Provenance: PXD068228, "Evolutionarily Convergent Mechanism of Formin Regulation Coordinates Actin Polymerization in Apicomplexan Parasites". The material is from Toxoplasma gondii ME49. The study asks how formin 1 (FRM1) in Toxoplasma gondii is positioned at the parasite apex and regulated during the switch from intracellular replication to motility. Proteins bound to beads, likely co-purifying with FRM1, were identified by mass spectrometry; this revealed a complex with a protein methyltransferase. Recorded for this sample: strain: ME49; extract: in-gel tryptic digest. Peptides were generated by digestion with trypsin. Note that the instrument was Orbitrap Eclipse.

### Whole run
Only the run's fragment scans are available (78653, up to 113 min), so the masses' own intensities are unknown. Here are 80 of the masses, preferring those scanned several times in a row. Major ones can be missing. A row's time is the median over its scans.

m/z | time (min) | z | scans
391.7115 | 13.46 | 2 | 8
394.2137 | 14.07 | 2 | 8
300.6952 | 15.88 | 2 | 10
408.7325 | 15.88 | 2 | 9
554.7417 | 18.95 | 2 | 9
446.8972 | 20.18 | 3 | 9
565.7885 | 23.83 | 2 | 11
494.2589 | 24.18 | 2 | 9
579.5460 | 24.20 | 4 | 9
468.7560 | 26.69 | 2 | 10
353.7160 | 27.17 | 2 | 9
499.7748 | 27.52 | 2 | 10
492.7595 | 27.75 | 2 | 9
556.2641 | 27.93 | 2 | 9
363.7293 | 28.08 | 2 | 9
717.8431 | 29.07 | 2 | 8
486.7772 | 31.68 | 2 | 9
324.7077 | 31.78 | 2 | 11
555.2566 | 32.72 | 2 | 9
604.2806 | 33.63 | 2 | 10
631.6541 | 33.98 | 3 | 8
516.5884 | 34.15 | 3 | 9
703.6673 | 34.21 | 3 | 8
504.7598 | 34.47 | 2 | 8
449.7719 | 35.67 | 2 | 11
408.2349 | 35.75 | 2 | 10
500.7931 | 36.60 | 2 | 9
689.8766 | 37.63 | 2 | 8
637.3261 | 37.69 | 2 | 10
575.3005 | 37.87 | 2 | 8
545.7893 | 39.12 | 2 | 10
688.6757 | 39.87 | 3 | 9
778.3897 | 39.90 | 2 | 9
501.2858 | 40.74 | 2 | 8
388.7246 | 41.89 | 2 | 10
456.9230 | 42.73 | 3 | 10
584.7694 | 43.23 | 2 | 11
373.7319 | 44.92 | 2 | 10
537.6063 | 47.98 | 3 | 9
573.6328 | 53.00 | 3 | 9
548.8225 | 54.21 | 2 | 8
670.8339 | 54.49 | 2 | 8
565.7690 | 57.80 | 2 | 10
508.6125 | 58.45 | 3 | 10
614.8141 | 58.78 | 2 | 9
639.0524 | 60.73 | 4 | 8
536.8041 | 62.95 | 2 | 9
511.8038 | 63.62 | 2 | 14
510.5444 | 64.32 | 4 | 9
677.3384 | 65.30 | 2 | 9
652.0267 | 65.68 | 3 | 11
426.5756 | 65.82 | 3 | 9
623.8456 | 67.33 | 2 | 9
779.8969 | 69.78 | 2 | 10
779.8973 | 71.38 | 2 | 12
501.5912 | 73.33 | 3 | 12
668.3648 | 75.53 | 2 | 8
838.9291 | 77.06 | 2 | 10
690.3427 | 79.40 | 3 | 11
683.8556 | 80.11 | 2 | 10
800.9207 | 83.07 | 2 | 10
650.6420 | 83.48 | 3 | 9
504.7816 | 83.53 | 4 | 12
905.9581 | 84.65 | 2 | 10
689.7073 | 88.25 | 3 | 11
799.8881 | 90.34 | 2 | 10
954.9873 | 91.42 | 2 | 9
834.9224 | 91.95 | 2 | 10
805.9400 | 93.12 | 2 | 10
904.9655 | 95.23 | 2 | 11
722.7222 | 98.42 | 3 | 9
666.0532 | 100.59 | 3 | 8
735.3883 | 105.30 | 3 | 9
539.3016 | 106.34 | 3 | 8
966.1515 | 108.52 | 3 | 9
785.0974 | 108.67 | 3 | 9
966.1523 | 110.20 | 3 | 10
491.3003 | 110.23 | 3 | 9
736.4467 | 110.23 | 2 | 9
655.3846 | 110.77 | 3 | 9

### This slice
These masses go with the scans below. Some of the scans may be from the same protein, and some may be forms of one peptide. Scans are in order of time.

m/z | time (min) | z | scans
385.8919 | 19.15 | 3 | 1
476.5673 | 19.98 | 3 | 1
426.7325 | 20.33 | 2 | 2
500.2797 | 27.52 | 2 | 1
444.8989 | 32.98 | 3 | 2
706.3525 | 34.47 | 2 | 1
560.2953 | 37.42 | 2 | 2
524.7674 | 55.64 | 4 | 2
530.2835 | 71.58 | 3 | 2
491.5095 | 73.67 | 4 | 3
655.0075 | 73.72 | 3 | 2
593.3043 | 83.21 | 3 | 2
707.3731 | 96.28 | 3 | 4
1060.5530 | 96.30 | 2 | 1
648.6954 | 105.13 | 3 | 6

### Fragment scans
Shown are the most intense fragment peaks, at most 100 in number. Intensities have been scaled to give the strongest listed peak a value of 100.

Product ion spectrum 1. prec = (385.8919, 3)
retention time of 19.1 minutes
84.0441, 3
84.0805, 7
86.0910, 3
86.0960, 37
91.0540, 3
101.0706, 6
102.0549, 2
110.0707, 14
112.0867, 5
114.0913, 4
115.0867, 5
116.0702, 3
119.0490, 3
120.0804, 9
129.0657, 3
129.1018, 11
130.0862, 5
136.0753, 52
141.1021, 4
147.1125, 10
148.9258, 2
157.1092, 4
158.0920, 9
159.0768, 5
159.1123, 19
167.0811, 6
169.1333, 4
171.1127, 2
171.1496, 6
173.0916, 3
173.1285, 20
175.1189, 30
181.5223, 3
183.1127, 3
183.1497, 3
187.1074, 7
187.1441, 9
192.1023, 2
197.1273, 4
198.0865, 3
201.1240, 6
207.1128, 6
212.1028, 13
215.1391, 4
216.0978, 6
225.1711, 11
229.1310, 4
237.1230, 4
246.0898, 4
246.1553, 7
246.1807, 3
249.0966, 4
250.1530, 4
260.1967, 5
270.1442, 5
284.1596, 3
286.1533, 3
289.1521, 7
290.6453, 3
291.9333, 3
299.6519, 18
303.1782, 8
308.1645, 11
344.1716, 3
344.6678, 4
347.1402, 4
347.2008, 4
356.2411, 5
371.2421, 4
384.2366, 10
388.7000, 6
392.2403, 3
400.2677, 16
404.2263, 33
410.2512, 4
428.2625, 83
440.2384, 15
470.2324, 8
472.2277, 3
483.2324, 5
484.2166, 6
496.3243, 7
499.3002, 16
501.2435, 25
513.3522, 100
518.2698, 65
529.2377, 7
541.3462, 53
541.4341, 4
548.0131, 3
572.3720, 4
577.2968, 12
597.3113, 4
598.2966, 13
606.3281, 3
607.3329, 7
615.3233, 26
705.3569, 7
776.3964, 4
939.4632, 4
Best match: RLTGLPNGTAR
Estimated confidence: 99%
Not ruled out: none
Marked peaks: 175.1189 = y1 +R | 246.1553 = y2 +A | 347.2008 = y3 +T | 404.2263 = y4 +G | 518.2698 = y5 +N | 615.3233 = y6 +P | 308.1645 = y6 2+ | 371.2421 = b3 +RLT | 428.2625 = b4 +G | 541.3462 = b5 +L | 157.1092 = y1-H2O | 158.0920 = y1-NH3 | 229.1310 = y2-NH3 | 501.2435 = y5-NH3 | 597.3113 = y6-H2O | 598.2966 = y6-NH3 | 299.6519 = y6-NH3 2+ | 410.2512 = b4-H2O | 400.2677 = a4 | 513.3522 = a5 | 159.0768 = internal-TG | 171.1127 = internal-GL | 173.0916 = internal-TA | 187.1441 = internal-LT-CO | 197.1273 = internal-LT-H2O | 212.1028 = internal-PN | 215.1391 = internal-LT | 86.0960 = immonium L/I | 112.0867 = immonium R-NH3

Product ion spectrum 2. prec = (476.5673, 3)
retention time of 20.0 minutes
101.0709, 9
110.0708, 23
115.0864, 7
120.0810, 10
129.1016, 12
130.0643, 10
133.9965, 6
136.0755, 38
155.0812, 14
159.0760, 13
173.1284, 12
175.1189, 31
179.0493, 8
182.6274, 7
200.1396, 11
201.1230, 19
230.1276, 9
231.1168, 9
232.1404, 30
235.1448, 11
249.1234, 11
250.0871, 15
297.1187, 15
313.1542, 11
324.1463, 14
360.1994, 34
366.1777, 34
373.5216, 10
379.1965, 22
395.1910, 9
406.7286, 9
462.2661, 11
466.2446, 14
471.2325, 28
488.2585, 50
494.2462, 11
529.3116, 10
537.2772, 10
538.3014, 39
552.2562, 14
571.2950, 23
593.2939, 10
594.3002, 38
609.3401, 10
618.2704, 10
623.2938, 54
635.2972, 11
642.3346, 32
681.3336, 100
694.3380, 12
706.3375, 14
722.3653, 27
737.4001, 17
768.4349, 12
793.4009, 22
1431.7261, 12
Best match: VEHWAVAM[+15.9949]QQGR
Estimated confidence: 99%
Not ruled out: none
Marked peaks: 175.1189 = y1 +R | 232.1404 = y2 +G | 360.1994 = y3 +Q | 488.2585 = y4 +Q | 635.2972 = y5 +M[+15.9949] | 706.3375 = y6 +A | 366.1777 = b3 +VEH | 552.2562 = b4 +W | 623.2938 = b5 +A | 722.3653 = b6 +V | 793.4009 = b7 +A | 471.2325 = y4-NH3 | 571.2950 = y5-CH4SO | 618.2704 = y5-NH3 | 642.3346 = y6-CH4SO | 201.1230 = a2 | 101.0709 = immonium Q | 110.0708 = immonium H
Probable co-eluting peptide: ASLSGAAGYR (2+), giving 159.0760 = b2 | 466.2446 = y4 | 537.2772 = y5 | 594.3002 = y6 | 681.3336 = y7

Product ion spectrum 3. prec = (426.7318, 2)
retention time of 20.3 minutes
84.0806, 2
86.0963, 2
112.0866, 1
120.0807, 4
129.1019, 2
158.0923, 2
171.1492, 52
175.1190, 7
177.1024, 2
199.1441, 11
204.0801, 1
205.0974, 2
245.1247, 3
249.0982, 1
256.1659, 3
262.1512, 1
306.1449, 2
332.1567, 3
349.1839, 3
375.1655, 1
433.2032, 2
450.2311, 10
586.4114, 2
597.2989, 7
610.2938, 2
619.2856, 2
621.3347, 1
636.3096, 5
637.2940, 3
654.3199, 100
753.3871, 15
Best match: VVGFTSSR
Estimated confidence: 99%
Not ruled out: none
Marked peaks: 175.1190 = y1 +R | 262.1512 = y2 +S | 349.1839 = y3 +S | 450.2311 = y4 +T | 597.2989 = y5 +F | 654.3199 = y6 +G | 753.3871 = y7 +V | 199.1441 = b2 +VV | 256.1659 = b3 +G | 158.0923 = y1-NH3 | 245.1247 = y2-NH3 | 332.1567 = y3-NH3 | 433.2032 = y4-NH3 | 636.3096 = y6-H2O | 637.2940 = y6-NH3 | 171.1492 = a2 | 177.1024 = internal-GF-CO | 205.0974 = internal-GF | 306.1449 = internal-GFT | 112.0866 = immonium R-NH3 | 120.0807 = immonium F

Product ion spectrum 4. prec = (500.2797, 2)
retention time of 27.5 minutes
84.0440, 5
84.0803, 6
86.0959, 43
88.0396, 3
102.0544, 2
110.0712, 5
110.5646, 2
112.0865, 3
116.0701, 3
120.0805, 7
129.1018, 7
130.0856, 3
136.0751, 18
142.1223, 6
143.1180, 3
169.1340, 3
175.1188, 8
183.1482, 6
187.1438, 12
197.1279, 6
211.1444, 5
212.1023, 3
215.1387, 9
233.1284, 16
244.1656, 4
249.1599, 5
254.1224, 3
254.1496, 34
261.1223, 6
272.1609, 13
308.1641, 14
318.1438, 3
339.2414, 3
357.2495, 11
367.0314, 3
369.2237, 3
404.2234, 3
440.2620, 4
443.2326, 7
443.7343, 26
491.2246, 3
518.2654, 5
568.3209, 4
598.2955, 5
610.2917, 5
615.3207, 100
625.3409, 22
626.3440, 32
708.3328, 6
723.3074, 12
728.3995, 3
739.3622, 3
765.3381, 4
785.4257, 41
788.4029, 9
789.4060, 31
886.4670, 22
Compared with scan 1, the neutral mass is about 156.11 Da lighter. Shared peaks include that scan's y1, y4, y5, y6 and y6 2+. Moved by the same mass: scan 1's b3 to 215.1387 (b2 here), b4 to 272.1609 (b3 here).
Best match: LTGLPNGTAR
Estimated confidence: 90%
Not ruled out: none
Marked peaks: 175.1188 = y1 +R | 404.2234 = y4 +GTA | 518.2654 = y5 +N | 615.3207 = y6 +P | 308.1641 = y6 2+ | 728.3995 = y7 +L | 785.4257 = y8 +G | 886.4670 = y9 +T | 443.7343 = y9 2+ | 215.1387 = b2 +LT | 272.1609 = b3 +G | 598.2955 = y6-NH3 | 197.1279 = b2-H2O | 254.1496 = b3-H2O | 187.1438 = a2 | 244.1656 = a3 | 212.1023 = internal-PN | 86.0959 = immonium L/I | 112.0865 = immonium R-NH3
Probable co-eluting peptide: IPYGGAAPPR (2+), giving 211.1444 = b2 | 369.2237 = y3 | 440.2620 = y4 | 568.3209 = y6 | 625.3409 = y7 | 788.4029 = y8

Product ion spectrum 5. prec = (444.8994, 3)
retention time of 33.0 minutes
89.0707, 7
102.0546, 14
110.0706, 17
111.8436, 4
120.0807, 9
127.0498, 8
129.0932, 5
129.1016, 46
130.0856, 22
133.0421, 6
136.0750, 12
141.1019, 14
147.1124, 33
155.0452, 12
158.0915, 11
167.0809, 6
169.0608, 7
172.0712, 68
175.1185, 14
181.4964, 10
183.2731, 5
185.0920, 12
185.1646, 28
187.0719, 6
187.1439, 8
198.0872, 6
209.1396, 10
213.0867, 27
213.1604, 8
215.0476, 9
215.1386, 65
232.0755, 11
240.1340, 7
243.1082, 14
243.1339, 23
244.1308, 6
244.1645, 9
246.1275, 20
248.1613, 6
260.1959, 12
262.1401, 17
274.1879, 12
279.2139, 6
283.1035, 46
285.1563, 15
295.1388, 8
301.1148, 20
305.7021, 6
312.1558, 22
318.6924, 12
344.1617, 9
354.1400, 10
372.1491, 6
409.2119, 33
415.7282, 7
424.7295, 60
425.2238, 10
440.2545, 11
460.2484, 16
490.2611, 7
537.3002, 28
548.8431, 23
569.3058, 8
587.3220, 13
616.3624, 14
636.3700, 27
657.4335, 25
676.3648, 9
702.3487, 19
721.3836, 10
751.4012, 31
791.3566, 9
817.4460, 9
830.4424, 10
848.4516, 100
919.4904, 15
Best match: LEGNAPDVKFDK
Estimated confidence: 99%
Not ruled out: none
Marked peaks: 147.1124 = y1 +K | 262.1401 = y2 +D | 409.2119 = y3 +F | 537.3002 = y4 +K | 636.3700 = y5 +V | 318.6924 = y5 2+ | 751.4012 = y6 +D | 848.4516 = y7 +P | 424.7295 = y7 2+ | 919.4904 = y8 +A | 460.2484 = y8 2+ | 243.1339 = b2 +LE | 129.1016 = y1-H2O | 130.0856 = y1-NH3 | 244.1308 = y2-H2O | 830.4424 = y7-H2O | 415.7282 = y7-H2O 2+ | 215.1386 = a2 | 243.1082 = internal-GNA | 283.1035 = internal-EGN-H2O | 301.1148 = internal-EGN | 312.1558 = internal-PDV | 372.1491 = internal-EGNA | 587.3220 = internal-PDVKF | 702.3487 = internal-PDVKFD | 102.0546 = immonium E | 120.0807 = immonium F

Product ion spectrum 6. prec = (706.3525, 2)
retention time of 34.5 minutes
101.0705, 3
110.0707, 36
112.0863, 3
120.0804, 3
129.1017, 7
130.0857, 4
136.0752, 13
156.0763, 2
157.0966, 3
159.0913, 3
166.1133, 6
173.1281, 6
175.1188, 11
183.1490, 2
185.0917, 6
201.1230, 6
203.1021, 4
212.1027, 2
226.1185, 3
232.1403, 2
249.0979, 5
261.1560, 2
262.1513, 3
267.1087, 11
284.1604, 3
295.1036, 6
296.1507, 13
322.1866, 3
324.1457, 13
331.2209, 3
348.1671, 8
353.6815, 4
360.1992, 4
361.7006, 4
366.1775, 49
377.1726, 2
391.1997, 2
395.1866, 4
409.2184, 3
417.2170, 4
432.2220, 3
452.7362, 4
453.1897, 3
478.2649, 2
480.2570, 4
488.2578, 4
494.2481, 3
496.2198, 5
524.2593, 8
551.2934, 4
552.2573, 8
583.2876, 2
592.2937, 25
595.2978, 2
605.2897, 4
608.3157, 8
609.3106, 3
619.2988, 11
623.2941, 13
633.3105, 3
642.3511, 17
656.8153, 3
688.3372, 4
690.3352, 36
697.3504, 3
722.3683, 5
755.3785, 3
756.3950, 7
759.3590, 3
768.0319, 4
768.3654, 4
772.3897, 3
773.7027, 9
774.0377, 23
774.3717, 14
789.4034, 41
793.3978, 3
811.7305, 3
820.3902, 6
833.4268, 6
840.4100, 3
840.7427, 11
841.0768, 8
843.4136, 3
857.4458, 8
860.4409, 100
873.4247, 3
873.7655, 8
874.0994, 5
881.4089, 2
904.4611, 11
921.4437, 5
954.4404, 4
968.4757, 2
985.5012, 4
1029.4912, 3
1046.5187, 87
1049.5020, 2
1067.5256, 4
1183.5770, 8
Compared with scan 2, the neutral mass is about 15.99 Da lighter. Recurring here: that scan's b4, b5, b6, b7, y1, y2, y3 and y4. Shifted by that mass: that scan's y5 to 619.2988, y6 to 690.3352.
Best match: VEHWAVAMQQGR
Estimated confidence: 99%
Not ruled out: none
Marked peaks: 175.1188 = y1 +R | 232.1403 = y2 +G | 360.1992 = y3 +Q | 488.2578 = y4 +Q | 619.2988 = y5 +M | 690.3352 = y6 +A | 789.4034 = y7 +V | 860.4409 = y8 +A | 1046.5187 = y9 +W | 1183.5770 = y10 +H | 592.2937 = y10 2+ | 656.8153 = y11 2+ +E | 366.1775 = b3 +VEH | 552.2573 = b4 +W | 623.2941 = b5 +A | 722.3683 = b6 +V | 793.3978 = b7 +A | 843.4136 = y8-NH3 | 1029.4912 = y9-NH3 | 348.1671 = b3-H2O | 605.2897 = b5-H2O | 201.1230 = a2 | 524.2593 = a4 | 595.2978 = a5 | 697.3504 = prec-H2O 2+ | 249.0979 = internal-EH-H2O | 267.1087 = internal-EH | 296.1507 = internal-HW-CO | 324.1457 = internal-HW | 453.1897 = internal-EHW | 494.2481 = internal-HWAV | 101.0705 = immonium Q | 110.0707 = immonium H | 112.0863 = immonium R-NH3 | 159.0913 = immonium W

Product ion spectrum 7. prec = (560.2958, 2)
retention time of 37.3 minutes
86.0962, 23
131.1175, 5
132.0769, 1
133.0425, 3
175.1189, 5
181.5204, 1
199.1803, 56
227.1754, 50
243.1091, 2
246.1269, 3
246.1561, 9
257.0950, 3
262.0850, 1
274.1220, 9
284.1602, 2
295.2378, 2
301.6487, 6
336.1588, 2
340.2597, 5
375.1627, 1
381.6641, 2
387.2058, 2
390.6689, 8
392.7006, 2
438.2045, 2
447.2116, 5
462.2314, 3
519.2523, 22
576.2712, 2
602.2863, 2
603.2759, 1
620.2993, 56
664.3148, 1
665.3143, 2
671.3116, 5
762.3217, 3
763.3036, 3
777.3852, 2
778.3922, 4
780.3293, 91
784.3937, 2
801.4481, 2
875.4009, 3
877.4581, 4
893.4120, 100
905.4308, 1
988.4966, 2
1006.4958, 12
Best match: LLLC[+57.0215]TGSEAR
Estimated confidence: 99%
Not ruled out: none
Marked peaks: 175.1189 = y1 +R | 246.1561 = y2 +A | 462.2314 = y4 +SE | 519.2523 = y5 +G | 620.2993 = y6 +T | 780.3293 = y7 +C[+57.0215] | 390.6689 = y7 2+ | 893.4120 = y8 +L | 447.2116 = y8 2+ | 1006.4958 = y9 +L | 227.1754 = b2 +LL | 340.2597 = b3 +L | 602.2863 = y6-H2O | 603.2759 = y6-NH3 | 301.6487 = y6-H2O 2+ | 762.3217 = y7-H2O | 763.3036 = y7-NH3 | 381.6641 = y7-H2O 2+ | 875.4009 = y8-H2O | 438.2045 = y8-H2O 2+ | 988.4966 = y9-H2O | 199.1803 = a2 | 246.1269 = internal-LC[+57.0215]-CO | 262.0850 = internal-C[+57.0215]T | 274.1220 = internal-LC[+57.0215] | 387.2058 = internal-LLC[+57.0215] | 86.0962 = immonium L/I | 133.0425 = immonium C(cam)

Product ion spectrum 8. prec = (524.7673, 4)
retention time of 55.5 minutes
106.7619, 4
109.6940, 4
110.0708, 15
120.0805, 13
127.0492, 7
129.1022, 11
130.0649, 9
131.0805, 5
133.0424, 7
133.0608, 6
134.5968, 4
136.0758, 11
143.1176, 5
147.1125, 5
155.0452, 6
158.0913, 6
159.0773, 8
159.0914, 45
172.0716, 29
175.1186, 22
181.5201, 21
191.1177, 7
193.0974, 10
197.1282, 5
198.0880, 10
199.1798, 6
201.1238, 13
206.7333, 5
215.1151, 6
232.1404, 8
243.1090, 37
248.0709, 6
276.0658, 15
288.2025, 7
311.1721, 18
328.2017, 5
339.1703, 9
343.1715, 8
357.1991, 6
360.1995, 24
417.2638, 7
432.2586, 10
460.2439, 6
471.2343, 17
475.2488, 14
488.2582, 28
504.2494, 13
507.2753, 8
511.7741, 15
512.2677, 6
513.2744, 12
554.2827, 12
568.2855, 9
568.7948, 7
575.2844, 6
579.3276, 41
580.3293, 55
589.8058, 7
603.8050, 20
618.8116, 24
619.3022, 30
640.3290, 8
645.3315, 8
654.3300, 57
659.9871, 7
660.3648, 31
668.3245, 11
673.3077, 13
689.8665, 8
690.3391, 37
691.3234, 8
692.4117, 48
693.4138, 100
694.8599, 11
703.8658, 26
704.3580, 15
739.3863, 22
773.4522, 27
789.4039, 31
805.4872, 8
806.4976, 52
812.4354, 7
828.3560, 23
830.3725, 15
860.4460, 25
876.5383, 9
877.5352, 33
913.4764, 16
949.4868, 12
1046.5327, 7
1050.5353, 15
Compared with scan 6, this peptide measures about 684.35 Da heavier. Recurring here: scan 6's y2, y3, y4, y5, y6, y7, y8 and y9. Shifted by that mass: scan 6's b3 to 1050.5353 (b9 here).
Best match: TGEQIRVEHWAVAMQQGR
Estimated confidence: 99%
Not ruled out: none
Marked peaks: 175.1186 = y1 +R | 232.1404 = y2 +G | 360.1995 = y3 +Q | 488.2582 = y4 +Q | 619.3022 = y5 +M | 690.3391 = y6 +A | 789.4039 = y7 +V | 860.4460 = y8 +A | 1046.5327 = y9 +W | 471.2343 = y12 3+ +VEH | 159.0773 = b2 +TG | 913.4764 = b8 | 1050.5353 = b9 +H | 618.8116 = b10 2+ +W | 654.3300 = b11 2+ +A | 703.8658 = b12 2+ +V | 739.3863 = b13 2+ +A | 158.0913 = y1-NH3 | 215.1151 = y2-NH3 | 343.1715 = y3-NH3 | 673.3077 = y6-NH3 | 645.3315 = b11-H2O 2+ | 694.8599 = b12-H2O 2+ | 131.0805 = a2 | 110.0708 = immonium H | 159.0914 = immonium W
Probable co-eluting peptide: GNALLYQIR (2+), giving 172.0716 = b2 | 243.1090 = b3 | 288.2025 = y2 | 579.3276 = y4 | 692.4117 = y5 | 876.5383 = y7

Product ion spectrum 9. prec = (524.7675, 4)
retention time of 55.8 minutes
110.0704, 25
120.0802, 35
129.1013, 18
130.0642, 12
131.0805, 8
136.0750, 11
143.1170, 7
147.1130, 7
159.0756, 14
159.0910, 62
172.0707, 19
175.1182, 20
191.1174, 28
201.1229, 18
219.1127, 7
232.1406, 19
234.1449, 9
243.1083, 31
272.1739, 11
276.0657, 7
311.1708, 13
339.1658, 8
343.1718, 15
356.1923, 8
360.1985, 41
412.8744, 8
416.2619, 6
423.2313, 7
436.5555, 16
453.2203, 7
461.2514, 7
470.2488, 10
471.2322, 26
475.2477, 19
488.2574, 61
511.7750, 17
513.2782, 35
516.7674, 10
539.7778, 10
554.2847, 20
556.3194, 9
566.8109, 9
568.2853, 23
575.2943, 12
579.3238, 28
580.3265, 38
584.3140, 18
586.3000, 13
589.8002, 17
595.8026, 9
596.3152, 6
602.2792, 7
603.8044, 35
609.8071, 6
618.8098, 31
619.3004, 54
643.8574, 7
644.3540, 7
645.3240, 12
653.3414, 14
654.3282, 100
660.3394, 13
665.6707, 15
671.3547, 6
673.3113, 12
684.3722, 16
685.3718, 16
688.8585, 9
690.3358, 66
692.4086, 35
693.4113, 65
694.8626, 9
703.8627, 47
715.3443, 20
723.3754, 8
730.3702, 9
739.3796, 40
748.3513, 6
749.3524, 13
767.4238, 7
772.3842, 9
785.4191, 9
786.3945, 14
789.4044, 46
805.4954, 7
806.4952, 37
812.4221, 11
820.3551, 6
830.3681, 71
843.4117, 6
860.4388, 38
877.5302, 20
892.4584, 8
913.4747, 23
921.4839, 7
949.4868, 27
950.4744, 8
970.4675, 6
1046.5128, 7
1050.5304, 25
Same precursor as scan 8 and at about the same time. Recurring here: that scan's y3, y4, y5, y6, y7, y8, y9 and y12 3+.
Best match: TGEQIRVEHWAVAMQQGR
Estimated confidence: 99%
Not ruled out: none
Marked peaks: 175.1182 = y1 +R | 232.1406 = y2 +G | 360.1985 = y3 +Q | 488.2574 = y4 +Q | 619.3004 = y5 +M | 690.3358 = y6 +A | 789.4044 = y7 +V | 860.4388 = y8 +A | 1046.5128 = y9 +W | 471.2322 = y12 3+ +VEH | 665.6707 = y17 3+ | 159.0756 = b2 +TG | 913.4747 = b8 | 1050.5304 = b9 +H | 618.8098 = b10 2+ +W | 412.8744 = b10 3+ | 654.3282 = b11 2+ +A | 436.5555 = b11 3+ | 703.8627 = b12 2+ +V | 739.3796 = b13 2+ +A | 343.1718 = y3-NH3 | 470.2488 = y4-H2O | 673.3113 = y6-NH3 | 772.3842 = y7-NH3 | 843.4117 = y8-NH3 | 516.7674 = b9-H2O 2+ | 609.8071 = b10-H2O 2+ | 645.3240 = b11-H2O 2+ | 694.8626 = b12-H2O 2+ | 730.3702 = b13-H2O 2+ | 131.0805 = a2 | 110.0704 = immonium H | 159.0910 = immonium W
Probable co-eluting peptide: GNALLYQIR (2+), giving 172.0707 = b2 | 243.1083 = b3 | 356.1923 = b4 | 416.2619 = y3 | 579.3238 = y4 | 692.4086 = y5 | 805.4954 = y6

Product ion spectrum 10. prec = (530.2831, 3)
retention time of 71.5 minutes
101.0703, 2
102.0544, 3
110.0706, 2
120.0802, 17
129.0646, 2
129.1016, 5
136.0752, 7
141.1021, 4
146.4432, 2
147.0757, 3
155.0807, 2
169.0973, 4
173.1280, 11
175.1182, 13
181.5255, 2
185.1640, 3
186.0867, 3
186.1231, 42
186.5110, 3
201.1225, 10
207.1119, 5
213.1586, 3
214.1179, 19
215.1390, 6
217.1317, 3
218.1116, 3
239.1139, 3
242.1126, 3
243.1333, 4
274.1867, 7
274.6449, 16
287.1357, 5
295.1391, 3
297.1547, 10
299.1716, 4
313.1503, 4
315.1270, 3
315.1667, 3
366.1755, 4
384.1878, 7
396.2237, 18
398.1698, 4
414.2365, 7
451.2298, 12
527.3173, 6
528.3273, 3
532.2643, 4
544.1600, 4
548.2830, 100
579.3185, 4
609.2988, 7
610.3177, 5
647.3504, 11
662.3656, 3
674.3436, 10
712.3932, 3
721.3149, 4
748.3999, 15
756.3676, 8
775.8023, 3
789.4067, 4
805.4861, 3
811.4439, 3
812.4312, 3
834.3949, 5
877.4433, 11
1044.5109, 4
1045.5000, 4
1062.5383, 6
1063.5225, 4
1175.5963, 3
Best match: NVTVIGQETVPFER
Estimated confidence: 99%
Not ruled out: none
Marked peaks: 175.1182 = y1 +R | 451.2298 = y3 +FE | 548.2830 = y4 +P | 274.6449 = y4 2+ | 647.3504 = y5 +V | 748.3999 = y6 +T | 877.4433 = y7 +E | 1062.5383 = y9 +GQ | 1175.5963 = y10 +I | 214.1179 = b2 +NV | 315.1667 = b3 +T | 414.2365 = b4 +V | 527.3173 = b5 +I | 712.3932 = b7 +GQ | 287.1357 = y2-NH3 | 1044.5109 = y9-H2O | 1045.5000 = y9-NH3 | 297.1547 = b3-H2O | 396.2237 = b4-H2O | 186.1231 = a2 | 173.1280 = internal-VT-CO | 185.1640 = internal-VI-CO | 186.0867 = internal-GQ | 201.1225 = internal-VT | 213.1586 = internal-VI | 299.1716 = internal-IGQ | 315.1270 = internal-GQE | 101.0703 = immonium Q | 102.0544 = immonium E | 120.0802 = immonium F

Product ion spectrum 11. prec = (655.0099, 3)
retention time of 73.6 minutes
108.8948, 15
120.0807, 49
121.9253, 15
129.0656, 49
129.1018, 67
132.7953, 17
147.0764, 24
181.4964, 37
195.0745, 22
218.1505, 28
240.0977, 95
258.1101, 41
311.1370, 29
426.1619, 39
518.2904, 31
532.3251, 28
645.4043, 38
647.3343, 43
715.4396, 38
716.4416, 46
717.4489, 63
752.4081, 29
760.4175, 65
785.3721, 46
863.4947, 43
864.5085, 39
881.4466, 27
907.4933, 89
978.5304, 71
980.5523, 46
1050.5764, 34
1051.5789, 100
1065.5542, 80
Best match: GKNDLQELSAFLEENKK
Estimated confidence: 90%
Not ruled out: none
Marked peaks: 518.2904 = y4 | 647.3343 = y5 +E | 760.4175 = y6 +L | 907.4933 = y7 +F | 978.5304 = y8 +A | 1065.5542 = y9 +S | 785.3721 = b7 | 129.1018 = y1-H2O | 881.4466 = b8-NH3 | 120.0807 = immonium F

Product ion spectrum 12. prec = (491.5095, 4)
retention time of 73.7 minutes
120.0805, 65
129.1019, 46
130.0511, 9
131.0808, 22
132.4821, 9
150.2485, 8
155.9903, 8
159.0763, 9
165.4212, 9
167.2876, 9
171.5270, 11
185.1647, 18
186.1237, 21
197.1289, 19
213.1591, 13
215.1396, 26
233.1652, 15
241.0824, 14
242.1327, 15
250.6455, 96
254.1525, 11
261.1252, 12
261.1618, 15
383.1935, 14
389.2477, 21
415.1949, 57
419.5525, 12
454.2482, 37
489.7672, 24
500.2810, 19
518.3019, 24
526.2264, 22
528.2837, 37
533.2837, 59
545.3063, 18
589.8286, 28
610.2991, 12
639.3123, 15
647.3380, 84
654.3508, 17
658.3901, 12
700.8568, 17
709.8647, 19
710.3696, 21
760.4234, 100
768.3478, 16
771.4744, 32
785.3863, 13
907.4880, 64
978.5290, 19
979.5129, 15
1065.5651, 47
The same neutral mass as scan 11, in a different charge state and at about the same time. The peaks in common include that scan's b7, y4, y5, y6, y7, y8 and y9.
Best match: GKNDLQELSAFLEENKK
Estimated confidence: 99%
Not ruled out: none
Marked peaks: 389.2477 = y3 +NKK | 518.3019 = y4 +E | 647.3380 = y5 +E | 760.4234 = y6 +L | 907.4880 = y7 +F | 454.2482 = y7 2+ | 978.5290 = y8 +A | 489.7672 = y8 2+ | 1065.5651 = y9 +S | 533.2837 = y9 2+ | 589.8286 = y10 2+ +L | 654.3508 = y11 2+ +E | 186.1237 = b2 +GK | 415.1949 = b4 +ND | 528.2837 = b5 +L | 785.3863 = b7 +QE | 129.1019 = y1-H2O | 500.2810 = y4-H2O | 250.6455 = y4-H2O 2+ | 709.8647 = y12-NH3 2+ | 639.3123 = b6-NH3 | 768.3478 = b7-NH3 | 131.0808 = internal-SA-CO | 159.0763 = internal-SA | 233.1652 = internal-FL-CO | 261.1618 = internal-FL | 120.0805 = immonium F | 710.3696 = y12-NH3 2+ M+1

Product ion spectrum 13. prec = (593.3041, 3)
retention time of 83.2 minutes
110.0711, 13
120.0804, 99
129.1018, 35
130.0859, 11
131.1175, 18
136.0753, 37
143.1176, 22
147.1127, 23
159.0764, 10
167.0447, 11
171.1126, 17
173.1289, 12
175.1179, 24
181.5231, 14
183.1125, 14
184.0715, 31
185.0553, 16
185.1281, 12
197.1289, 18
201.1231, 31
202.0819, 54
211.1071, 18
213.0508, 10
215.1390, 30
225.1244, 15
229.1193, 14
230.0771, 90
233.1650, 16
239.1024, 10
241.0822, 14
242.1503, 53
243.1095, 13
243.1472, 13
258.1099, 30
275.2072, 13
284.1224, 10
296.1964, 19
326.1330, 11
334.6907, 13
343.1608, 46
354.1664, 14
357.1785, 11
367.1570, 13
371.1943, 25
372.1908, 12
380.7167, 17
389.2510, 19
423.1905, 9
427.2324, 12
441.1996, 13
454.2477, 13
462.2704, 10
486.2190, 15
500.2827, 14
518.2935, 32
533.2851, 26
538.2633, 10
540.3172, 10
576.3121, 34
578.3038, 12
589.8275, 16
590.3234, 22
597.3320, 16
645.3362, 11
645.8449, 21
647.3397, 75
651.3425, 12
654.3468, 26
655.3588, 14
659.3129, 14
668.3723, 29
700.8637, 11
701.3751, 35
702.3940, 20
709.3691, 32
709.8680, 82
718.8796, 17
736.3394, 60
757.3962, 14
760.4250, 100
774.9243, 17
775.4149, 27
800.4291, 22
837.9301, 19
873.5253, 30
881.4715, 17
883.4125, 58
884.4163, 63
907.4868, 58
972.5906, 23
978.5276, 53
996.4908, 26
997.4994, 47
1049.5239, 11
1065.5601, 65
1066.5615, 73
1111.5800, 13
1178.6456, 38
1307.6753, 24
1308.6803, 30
Compared with scan 11, this peptide measures about 185.12 Da lighter. Shared peaks include that scan's y4, y5, y6, y7, y8 and y9.
Best match: NDLQELSAFLEENKK
Estimated confidence: 99%
Not ruled out: none
Marked peaks: 147.1127 = y1 +K | 275.2072 = y2 +K | 389.2510 = y3 +N | 518.2935 = y4 +E | 647.3397 = y5 +E | 760.4250 = y6 +L | 380.7167 = y6 2+ | 907.4868 = y7 +F | 454.2477 = y7 2+ | 978.5276 = y8 +A | 1065.5601 = y9 +S | 533.2851 = y9 2+ | 1178.6456 = y10 +L | 589.8275 = y10 2+ | 1307.6753 = y11 +E | 654.3468 = y11 2+ | 774.9243 = y13 2+ +LQ | 230.0771 = b2 +ND | 343.1608 = b3 +L | 129.1018 = y1-H2O | 130.0859 = y1-NH3 | 500.2827 = y4-H2O | 645.3362 = y11-H2O 2+ | 645.8449 = y11-NH3 2+ | 709.3691 = y12-H2O 2+ | 709.8680 = y12-NH3 2+ | 213.0508 = b2-NH3 | 326.1330 = b3-NH3 | 202.0819 = a2 | 159.0764 = internal-SA | 173.1289 = internal-LS-CO | 183.1125 = internal-LS-H2O | 201.1231 = internal-LS | 229.1193 = internal-DL | 242.1503 = internal-LQ | 243.1472 = internal-NK | 258.1099 = internal-QE | 357.1785 = internal-DLQ | 371.1943 = internal-LQE | 372.1908 = internal-ENK | 486.2190 = internal-DLQE | 120.0804 = immonium F | 1066.5615 = y9 M+1 | 1308.6803 = y11 M+1

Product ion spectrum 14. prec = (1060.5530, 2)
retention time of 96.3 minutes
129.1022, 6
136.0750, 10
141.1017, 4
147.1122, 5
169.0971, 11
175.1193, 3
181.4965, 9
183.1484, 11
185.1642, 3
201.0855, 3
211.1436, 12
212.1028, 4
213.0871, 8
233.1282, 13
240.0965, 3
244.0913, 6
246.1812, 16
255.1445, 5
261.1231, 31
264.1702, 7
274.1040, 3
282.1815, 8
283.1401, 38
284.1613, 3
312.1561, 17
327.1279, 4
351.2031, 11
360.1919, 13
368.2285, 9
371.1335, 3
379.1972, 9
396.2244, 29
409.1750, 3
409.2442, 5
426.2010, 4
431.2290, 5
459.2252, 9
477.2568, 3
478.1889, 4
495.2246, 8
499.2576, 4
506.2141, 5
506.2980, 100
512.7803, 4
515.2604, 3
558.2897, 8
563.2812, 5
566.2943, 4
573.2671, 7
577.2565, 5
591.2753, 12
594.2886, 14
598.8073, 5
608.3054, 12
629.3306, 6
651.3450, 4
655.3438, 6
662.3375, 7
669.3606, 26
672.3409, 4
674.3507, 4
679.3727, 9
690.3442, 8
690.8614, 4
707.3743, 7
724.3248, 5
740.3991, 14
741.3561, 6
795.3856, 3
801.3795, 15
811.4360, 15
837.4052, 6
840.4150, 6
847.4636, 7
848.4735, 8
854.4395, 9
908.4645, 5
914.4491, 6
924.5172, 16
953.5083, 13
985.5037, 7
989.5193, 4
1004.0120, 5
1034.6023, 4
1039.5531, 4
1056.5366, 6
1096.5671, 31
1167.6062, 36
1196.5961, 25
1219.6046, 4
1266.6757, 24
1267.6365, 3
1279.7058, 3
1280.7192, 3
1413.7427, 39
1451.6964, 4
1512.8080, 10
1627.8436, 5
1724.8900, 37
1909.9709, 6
Best match: LPANPDVFVAGDIAAYPYVK
Estimated confidence: 99%
Not ruled out: none
Marked peaks: 147.1122 = y1 +K | 246.1812 = y2 +V | 409.2442 = y3 +Y | 506.2980 = y4 +P | 669.3606 = y5 +Y | 740.3991 = y6 +A | 811.4360 = y7 +A | 924.5172 = y8 +I | 1039.5531 = y9 +D | 1096.5671 = y10 +G | 1167.6062 = y11 +A | 1266.6757 = y12 +V | 1413.7427 = y13 +F | 1512.8080 = y14 +V | 1627.8436 = y15 +D | 1724.8900 = y16 +P | 1909.9709 = y18 +AN | 1004.0120 = y19 2+ +P | 211.1436 = b2 +LP | 282.1815 = b3 +A | 396.2244 = b4 +N | 608.3054 = b6 +PD | 707.3743 = b7 +V | 854.4395 = b8 +F | 953.5083 = b9 +V | 1196.5961 = b12 +AGD | 129.1022 = y1-H2O | 264.1702 = b3-H2O | 379.1972 = b4-NH3 | 591.2753 = b6-NH3 | 690.3442 = b7-NH3 | 183.1484 = a2 | 368.2285 = a4 | 679.3727 = a7 | 141.1017 = internal-PA-CO | 169.0971 = internal-PA | 212.1028 = internal-NP | 213.0871 = internal-PD | 233.1282 = internal-YP-CO | 244.0913 = internal-AGD | 261.1231 = internal-YP | 283.1401 = internal-PAN | 312.1561 = internal-PDV | 327.1279 = internal-NPD | 360.1919 = internal-PYV | 426.2010 = internal-NPDV | 459.2252 = internal-PDVF | 495.2246 = internal-AYPY | 558.2897 = internal-PDVFV | 594.2886 = internal-PANPDV | 629.3306 = internal-PDVFVA | 136.0750 = immonium Y

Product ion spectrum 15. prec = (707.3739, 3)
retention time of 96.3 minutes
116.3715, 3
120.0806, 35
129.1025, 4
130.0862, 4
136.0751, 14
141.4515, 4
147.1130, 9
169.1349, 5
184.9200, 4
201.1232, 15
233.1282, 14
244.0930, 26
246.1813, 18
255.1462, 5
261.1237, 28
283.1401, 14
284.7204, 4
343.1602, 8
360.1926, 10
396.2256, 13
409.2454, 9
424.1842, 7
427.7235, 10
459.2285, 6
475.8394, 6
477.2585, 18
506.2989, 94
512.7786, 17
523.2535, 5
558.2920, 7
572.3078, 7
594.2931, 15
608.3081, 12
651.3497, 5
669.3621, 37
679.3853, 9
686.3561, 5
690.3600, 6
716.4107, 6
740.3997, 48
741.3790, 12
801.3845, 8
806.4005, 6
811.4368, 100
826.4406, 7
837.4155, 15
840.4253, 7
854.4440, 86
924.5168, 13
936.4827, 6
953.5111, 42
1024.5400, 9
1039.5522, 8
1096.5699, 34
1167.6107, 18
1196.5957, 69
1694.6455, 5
Same neutral mass as scan 14, at another charge and at about the same time. Recurring here: that scan's y4, y5, y6, y7, y8, y9, y10 and y11.
Best match: LPANPDVFVAGDIAAYPYVK
Estimated confidence: 98%
Not ruled out: none
Marked peaks: 147.1130 = y1 +K | 246.1813 = y2 +V | 409.2454 = y3 +Y | 506.2989 = y4 +P | 669.3621 = y5 +Y | 740.3997 = y6 +A | 811.4368 = y7 +A | 924.5168 = y8 +I | 1039.5522 = y9 +D | 1096.5699 = y10 +G | 1167.6107 = y11 +A | 396.2256 = b4 | 608.3081 = b6 +PD | 854.4440 = b8 +VF | 953.5111 = b9 +V | 1024.5400 = b10 +A | 1196.5957 = b12 +GD | 129.1025 = y1-H2O | 130.0862 = y1-NH3 | 837.4155 = b8-NH3 | 936.4827 = b9-NH3 | 233.1282 = internal-YP-CO | 244.0930 = internal-AGD | 261.1237 = internal-YP | 283.1401 = internal-PAN | 343.1602 = internal-VAGD | 360.1926 = internal-PYV | 424.1842 = internal-YPY | 459.2285 = internal-PDVF | 523.2535 = internal-YPYV | 558.2920 = internal-PDVFV | 594.2931 = internal-PANPDV | 120.0806 = immonium F | 136.0751 = immonium Y

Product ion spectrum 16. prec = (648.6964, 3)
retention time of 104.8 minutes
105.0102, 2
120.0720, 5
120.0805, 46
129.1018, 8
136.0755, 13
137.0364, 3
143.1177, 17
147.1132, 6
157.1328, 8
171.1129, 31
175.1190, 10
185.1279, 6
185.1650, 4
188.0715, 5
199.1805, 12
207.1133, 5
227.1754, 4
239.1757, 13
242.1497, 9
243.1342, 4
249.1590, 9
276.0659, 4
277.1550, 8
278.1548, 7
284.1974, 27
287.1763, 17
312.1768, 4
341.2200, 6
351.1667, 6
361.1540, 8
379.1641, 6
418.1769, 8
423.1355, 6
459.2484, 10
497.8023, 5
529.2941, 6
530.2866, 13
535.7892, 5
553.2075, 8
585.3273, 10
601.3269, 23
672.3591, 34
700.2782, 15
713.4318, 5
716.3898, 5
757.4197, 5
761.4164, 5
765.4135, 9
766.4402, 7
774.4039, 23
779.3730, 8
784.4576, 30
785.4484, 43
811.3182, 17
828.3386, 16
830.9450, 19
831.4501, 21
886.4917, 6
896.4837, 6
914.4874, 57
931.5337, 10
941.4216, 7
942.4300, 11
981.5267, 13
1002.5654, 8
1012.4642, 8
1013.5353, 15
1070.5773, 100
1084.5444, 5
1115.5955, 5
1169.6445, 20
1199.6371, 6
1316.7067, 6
Best match: VAIIGSSFVGVELAAAFHR
Estimated confidence: 99%
Not ruled out: none
Marked peaks: 175.1190 = y1 +R | 312.1768 = y2 +H | 459.2484 = y3 +F | 530.2866 = y4 +A | 601.3269 = y5 +A | 672.3591 = y6 +A | 785.4484 = y7 +L | 914.4874 = y8 +E | 1070.5773 = y10 +GV | 535.7892 = y10 2+ | 1169.6445 = y11 +V | 585.3273 = y11 2+ | 1316.7067 = y12 +F | 774.4039 = y15 2+ +GSS | 830.9450 = y16 2+ +I | 171.1129 = b2 +VA | 284.1974 = b3 +I | 931.5337 = b10 | 896.4837 = y8-H2O | 757.4197 = b8-H2O | 143.1177 = a2 | 157.1328 = internal-AI-CO | 185.1279 = internal-AI | 199.1805 = internal-II-CO | 227.1754 = internal-II | 243.1342 = internal-EL | 379.1641 = internal-GSSF | 120.0805 = immonium F | 831.4501 = y16 2+ M+1
Probable co-eluting peptide: TALKDIAAFALQFC[+57.0215]DMK (3+), giving 147.1132 = y1 | 278.1548 = y2 | 700.2782 = y5 | 784.4576 = b8 | 828.3386 = y6 | 941.4216 = y7 | 1002.5654 = b10 | 1012.4642 = y8

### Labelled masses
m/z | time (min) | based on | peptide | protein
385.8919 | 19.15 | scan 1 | RLTGLPNGTAR | Pyridine nucleotide-disulfide oxidoreductase domain-containing protein (A0A125YZL8)
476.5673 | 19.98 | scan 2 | VEHWAVAM[+15.9949]QQGR | Pyridine nucleotide-disulfide oxidoreductase domain-containing protein (A0A125YZL8)
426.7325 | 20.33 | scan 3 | VVGFTSSR | Pyridine nucleotide-disulfide oxidoreductase domain-containing protein (A0A125YZL8)
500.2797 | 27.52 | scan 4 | LTGLPNGTAR | Pyridine nucleotide-disulfide oxidoreductase domain-containing protein (A0A125YZL8)
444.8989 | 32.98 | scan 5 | LEGNAPDVKFDK | Pyridine nucleotide-disulfide oxidoreductase domain-containing protein (A0A125YZL8)
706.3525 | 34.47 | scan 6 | VEHWAVAMQQGR | Pyridine nucleotide-disulfide oxidoreductase domain-containing protein (A0A125YZL8)
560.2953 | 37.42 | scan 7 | LLLC[+57.0215]TGSEAR | Pyridine nucleotide-disulfide oxidoreductase domain-containing protein (A0A125YZL8)
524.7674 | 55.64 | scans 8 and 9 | TGEQIRVEHWAVAMQQGR | Pyridine nucleotide-disulfide oxidoreductase domain-containing protein (A0A125YZL8)
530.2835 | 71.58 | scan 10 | NVTVIGQETVPFER | Pyridine nucleotide-disulfide oxidoreductase domain-containing protein (A0A125YZL8)
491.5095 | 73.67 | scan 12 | GKNDLQELSAFLEENKK | Pyridine nucleotide-disulfide oxidoreductase domain-containing protein (A0A125YZL8)
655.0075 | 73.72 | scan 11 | GKNDLQELSAFLEENKK | Pyridine nucleotide-disulfide oxidoreductase domain-containing protein (A0A125YZL8)
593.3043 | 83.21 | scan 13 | NDLQELSAFLEENKK | Pyridine nucleotide-disulfide oxidoreductase domain-containing protein (A0A125YZL8)
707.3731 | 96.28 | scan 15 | LPANPDVFVAGDIAAYPYVK | Pyridine nucleotide-disulfide oxidoreductase domain-containing protein (A0A125YZL8)
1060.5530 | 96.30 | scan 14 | LPANPDVFVAGDIAAYPYVK | Pyridine nucleotide-disulfide oxidoreductase domain-containing protein (A0A125YZL8)
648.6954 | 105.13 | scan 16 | VAIIGSSFVGVELAAAFHR | Pyridine nucleotide-disulfide oxidoreductase domain-containing protein (A0A125YZL8)

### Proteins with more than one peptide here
- Scans 1, 2, 3, 4, 5, 6, 7, 8, 9, 10, 11, 12, 13, 14, 15 and 16: 12 peptides of Pyridine nucleotide-disulfide oxidoreductase domain-containing protein (TGME49_207620, A0A125YZL8). These scans cover residues 322-354, 361-377, 384-402, 407-420, 447-454 and 508-545 of its 664 residues.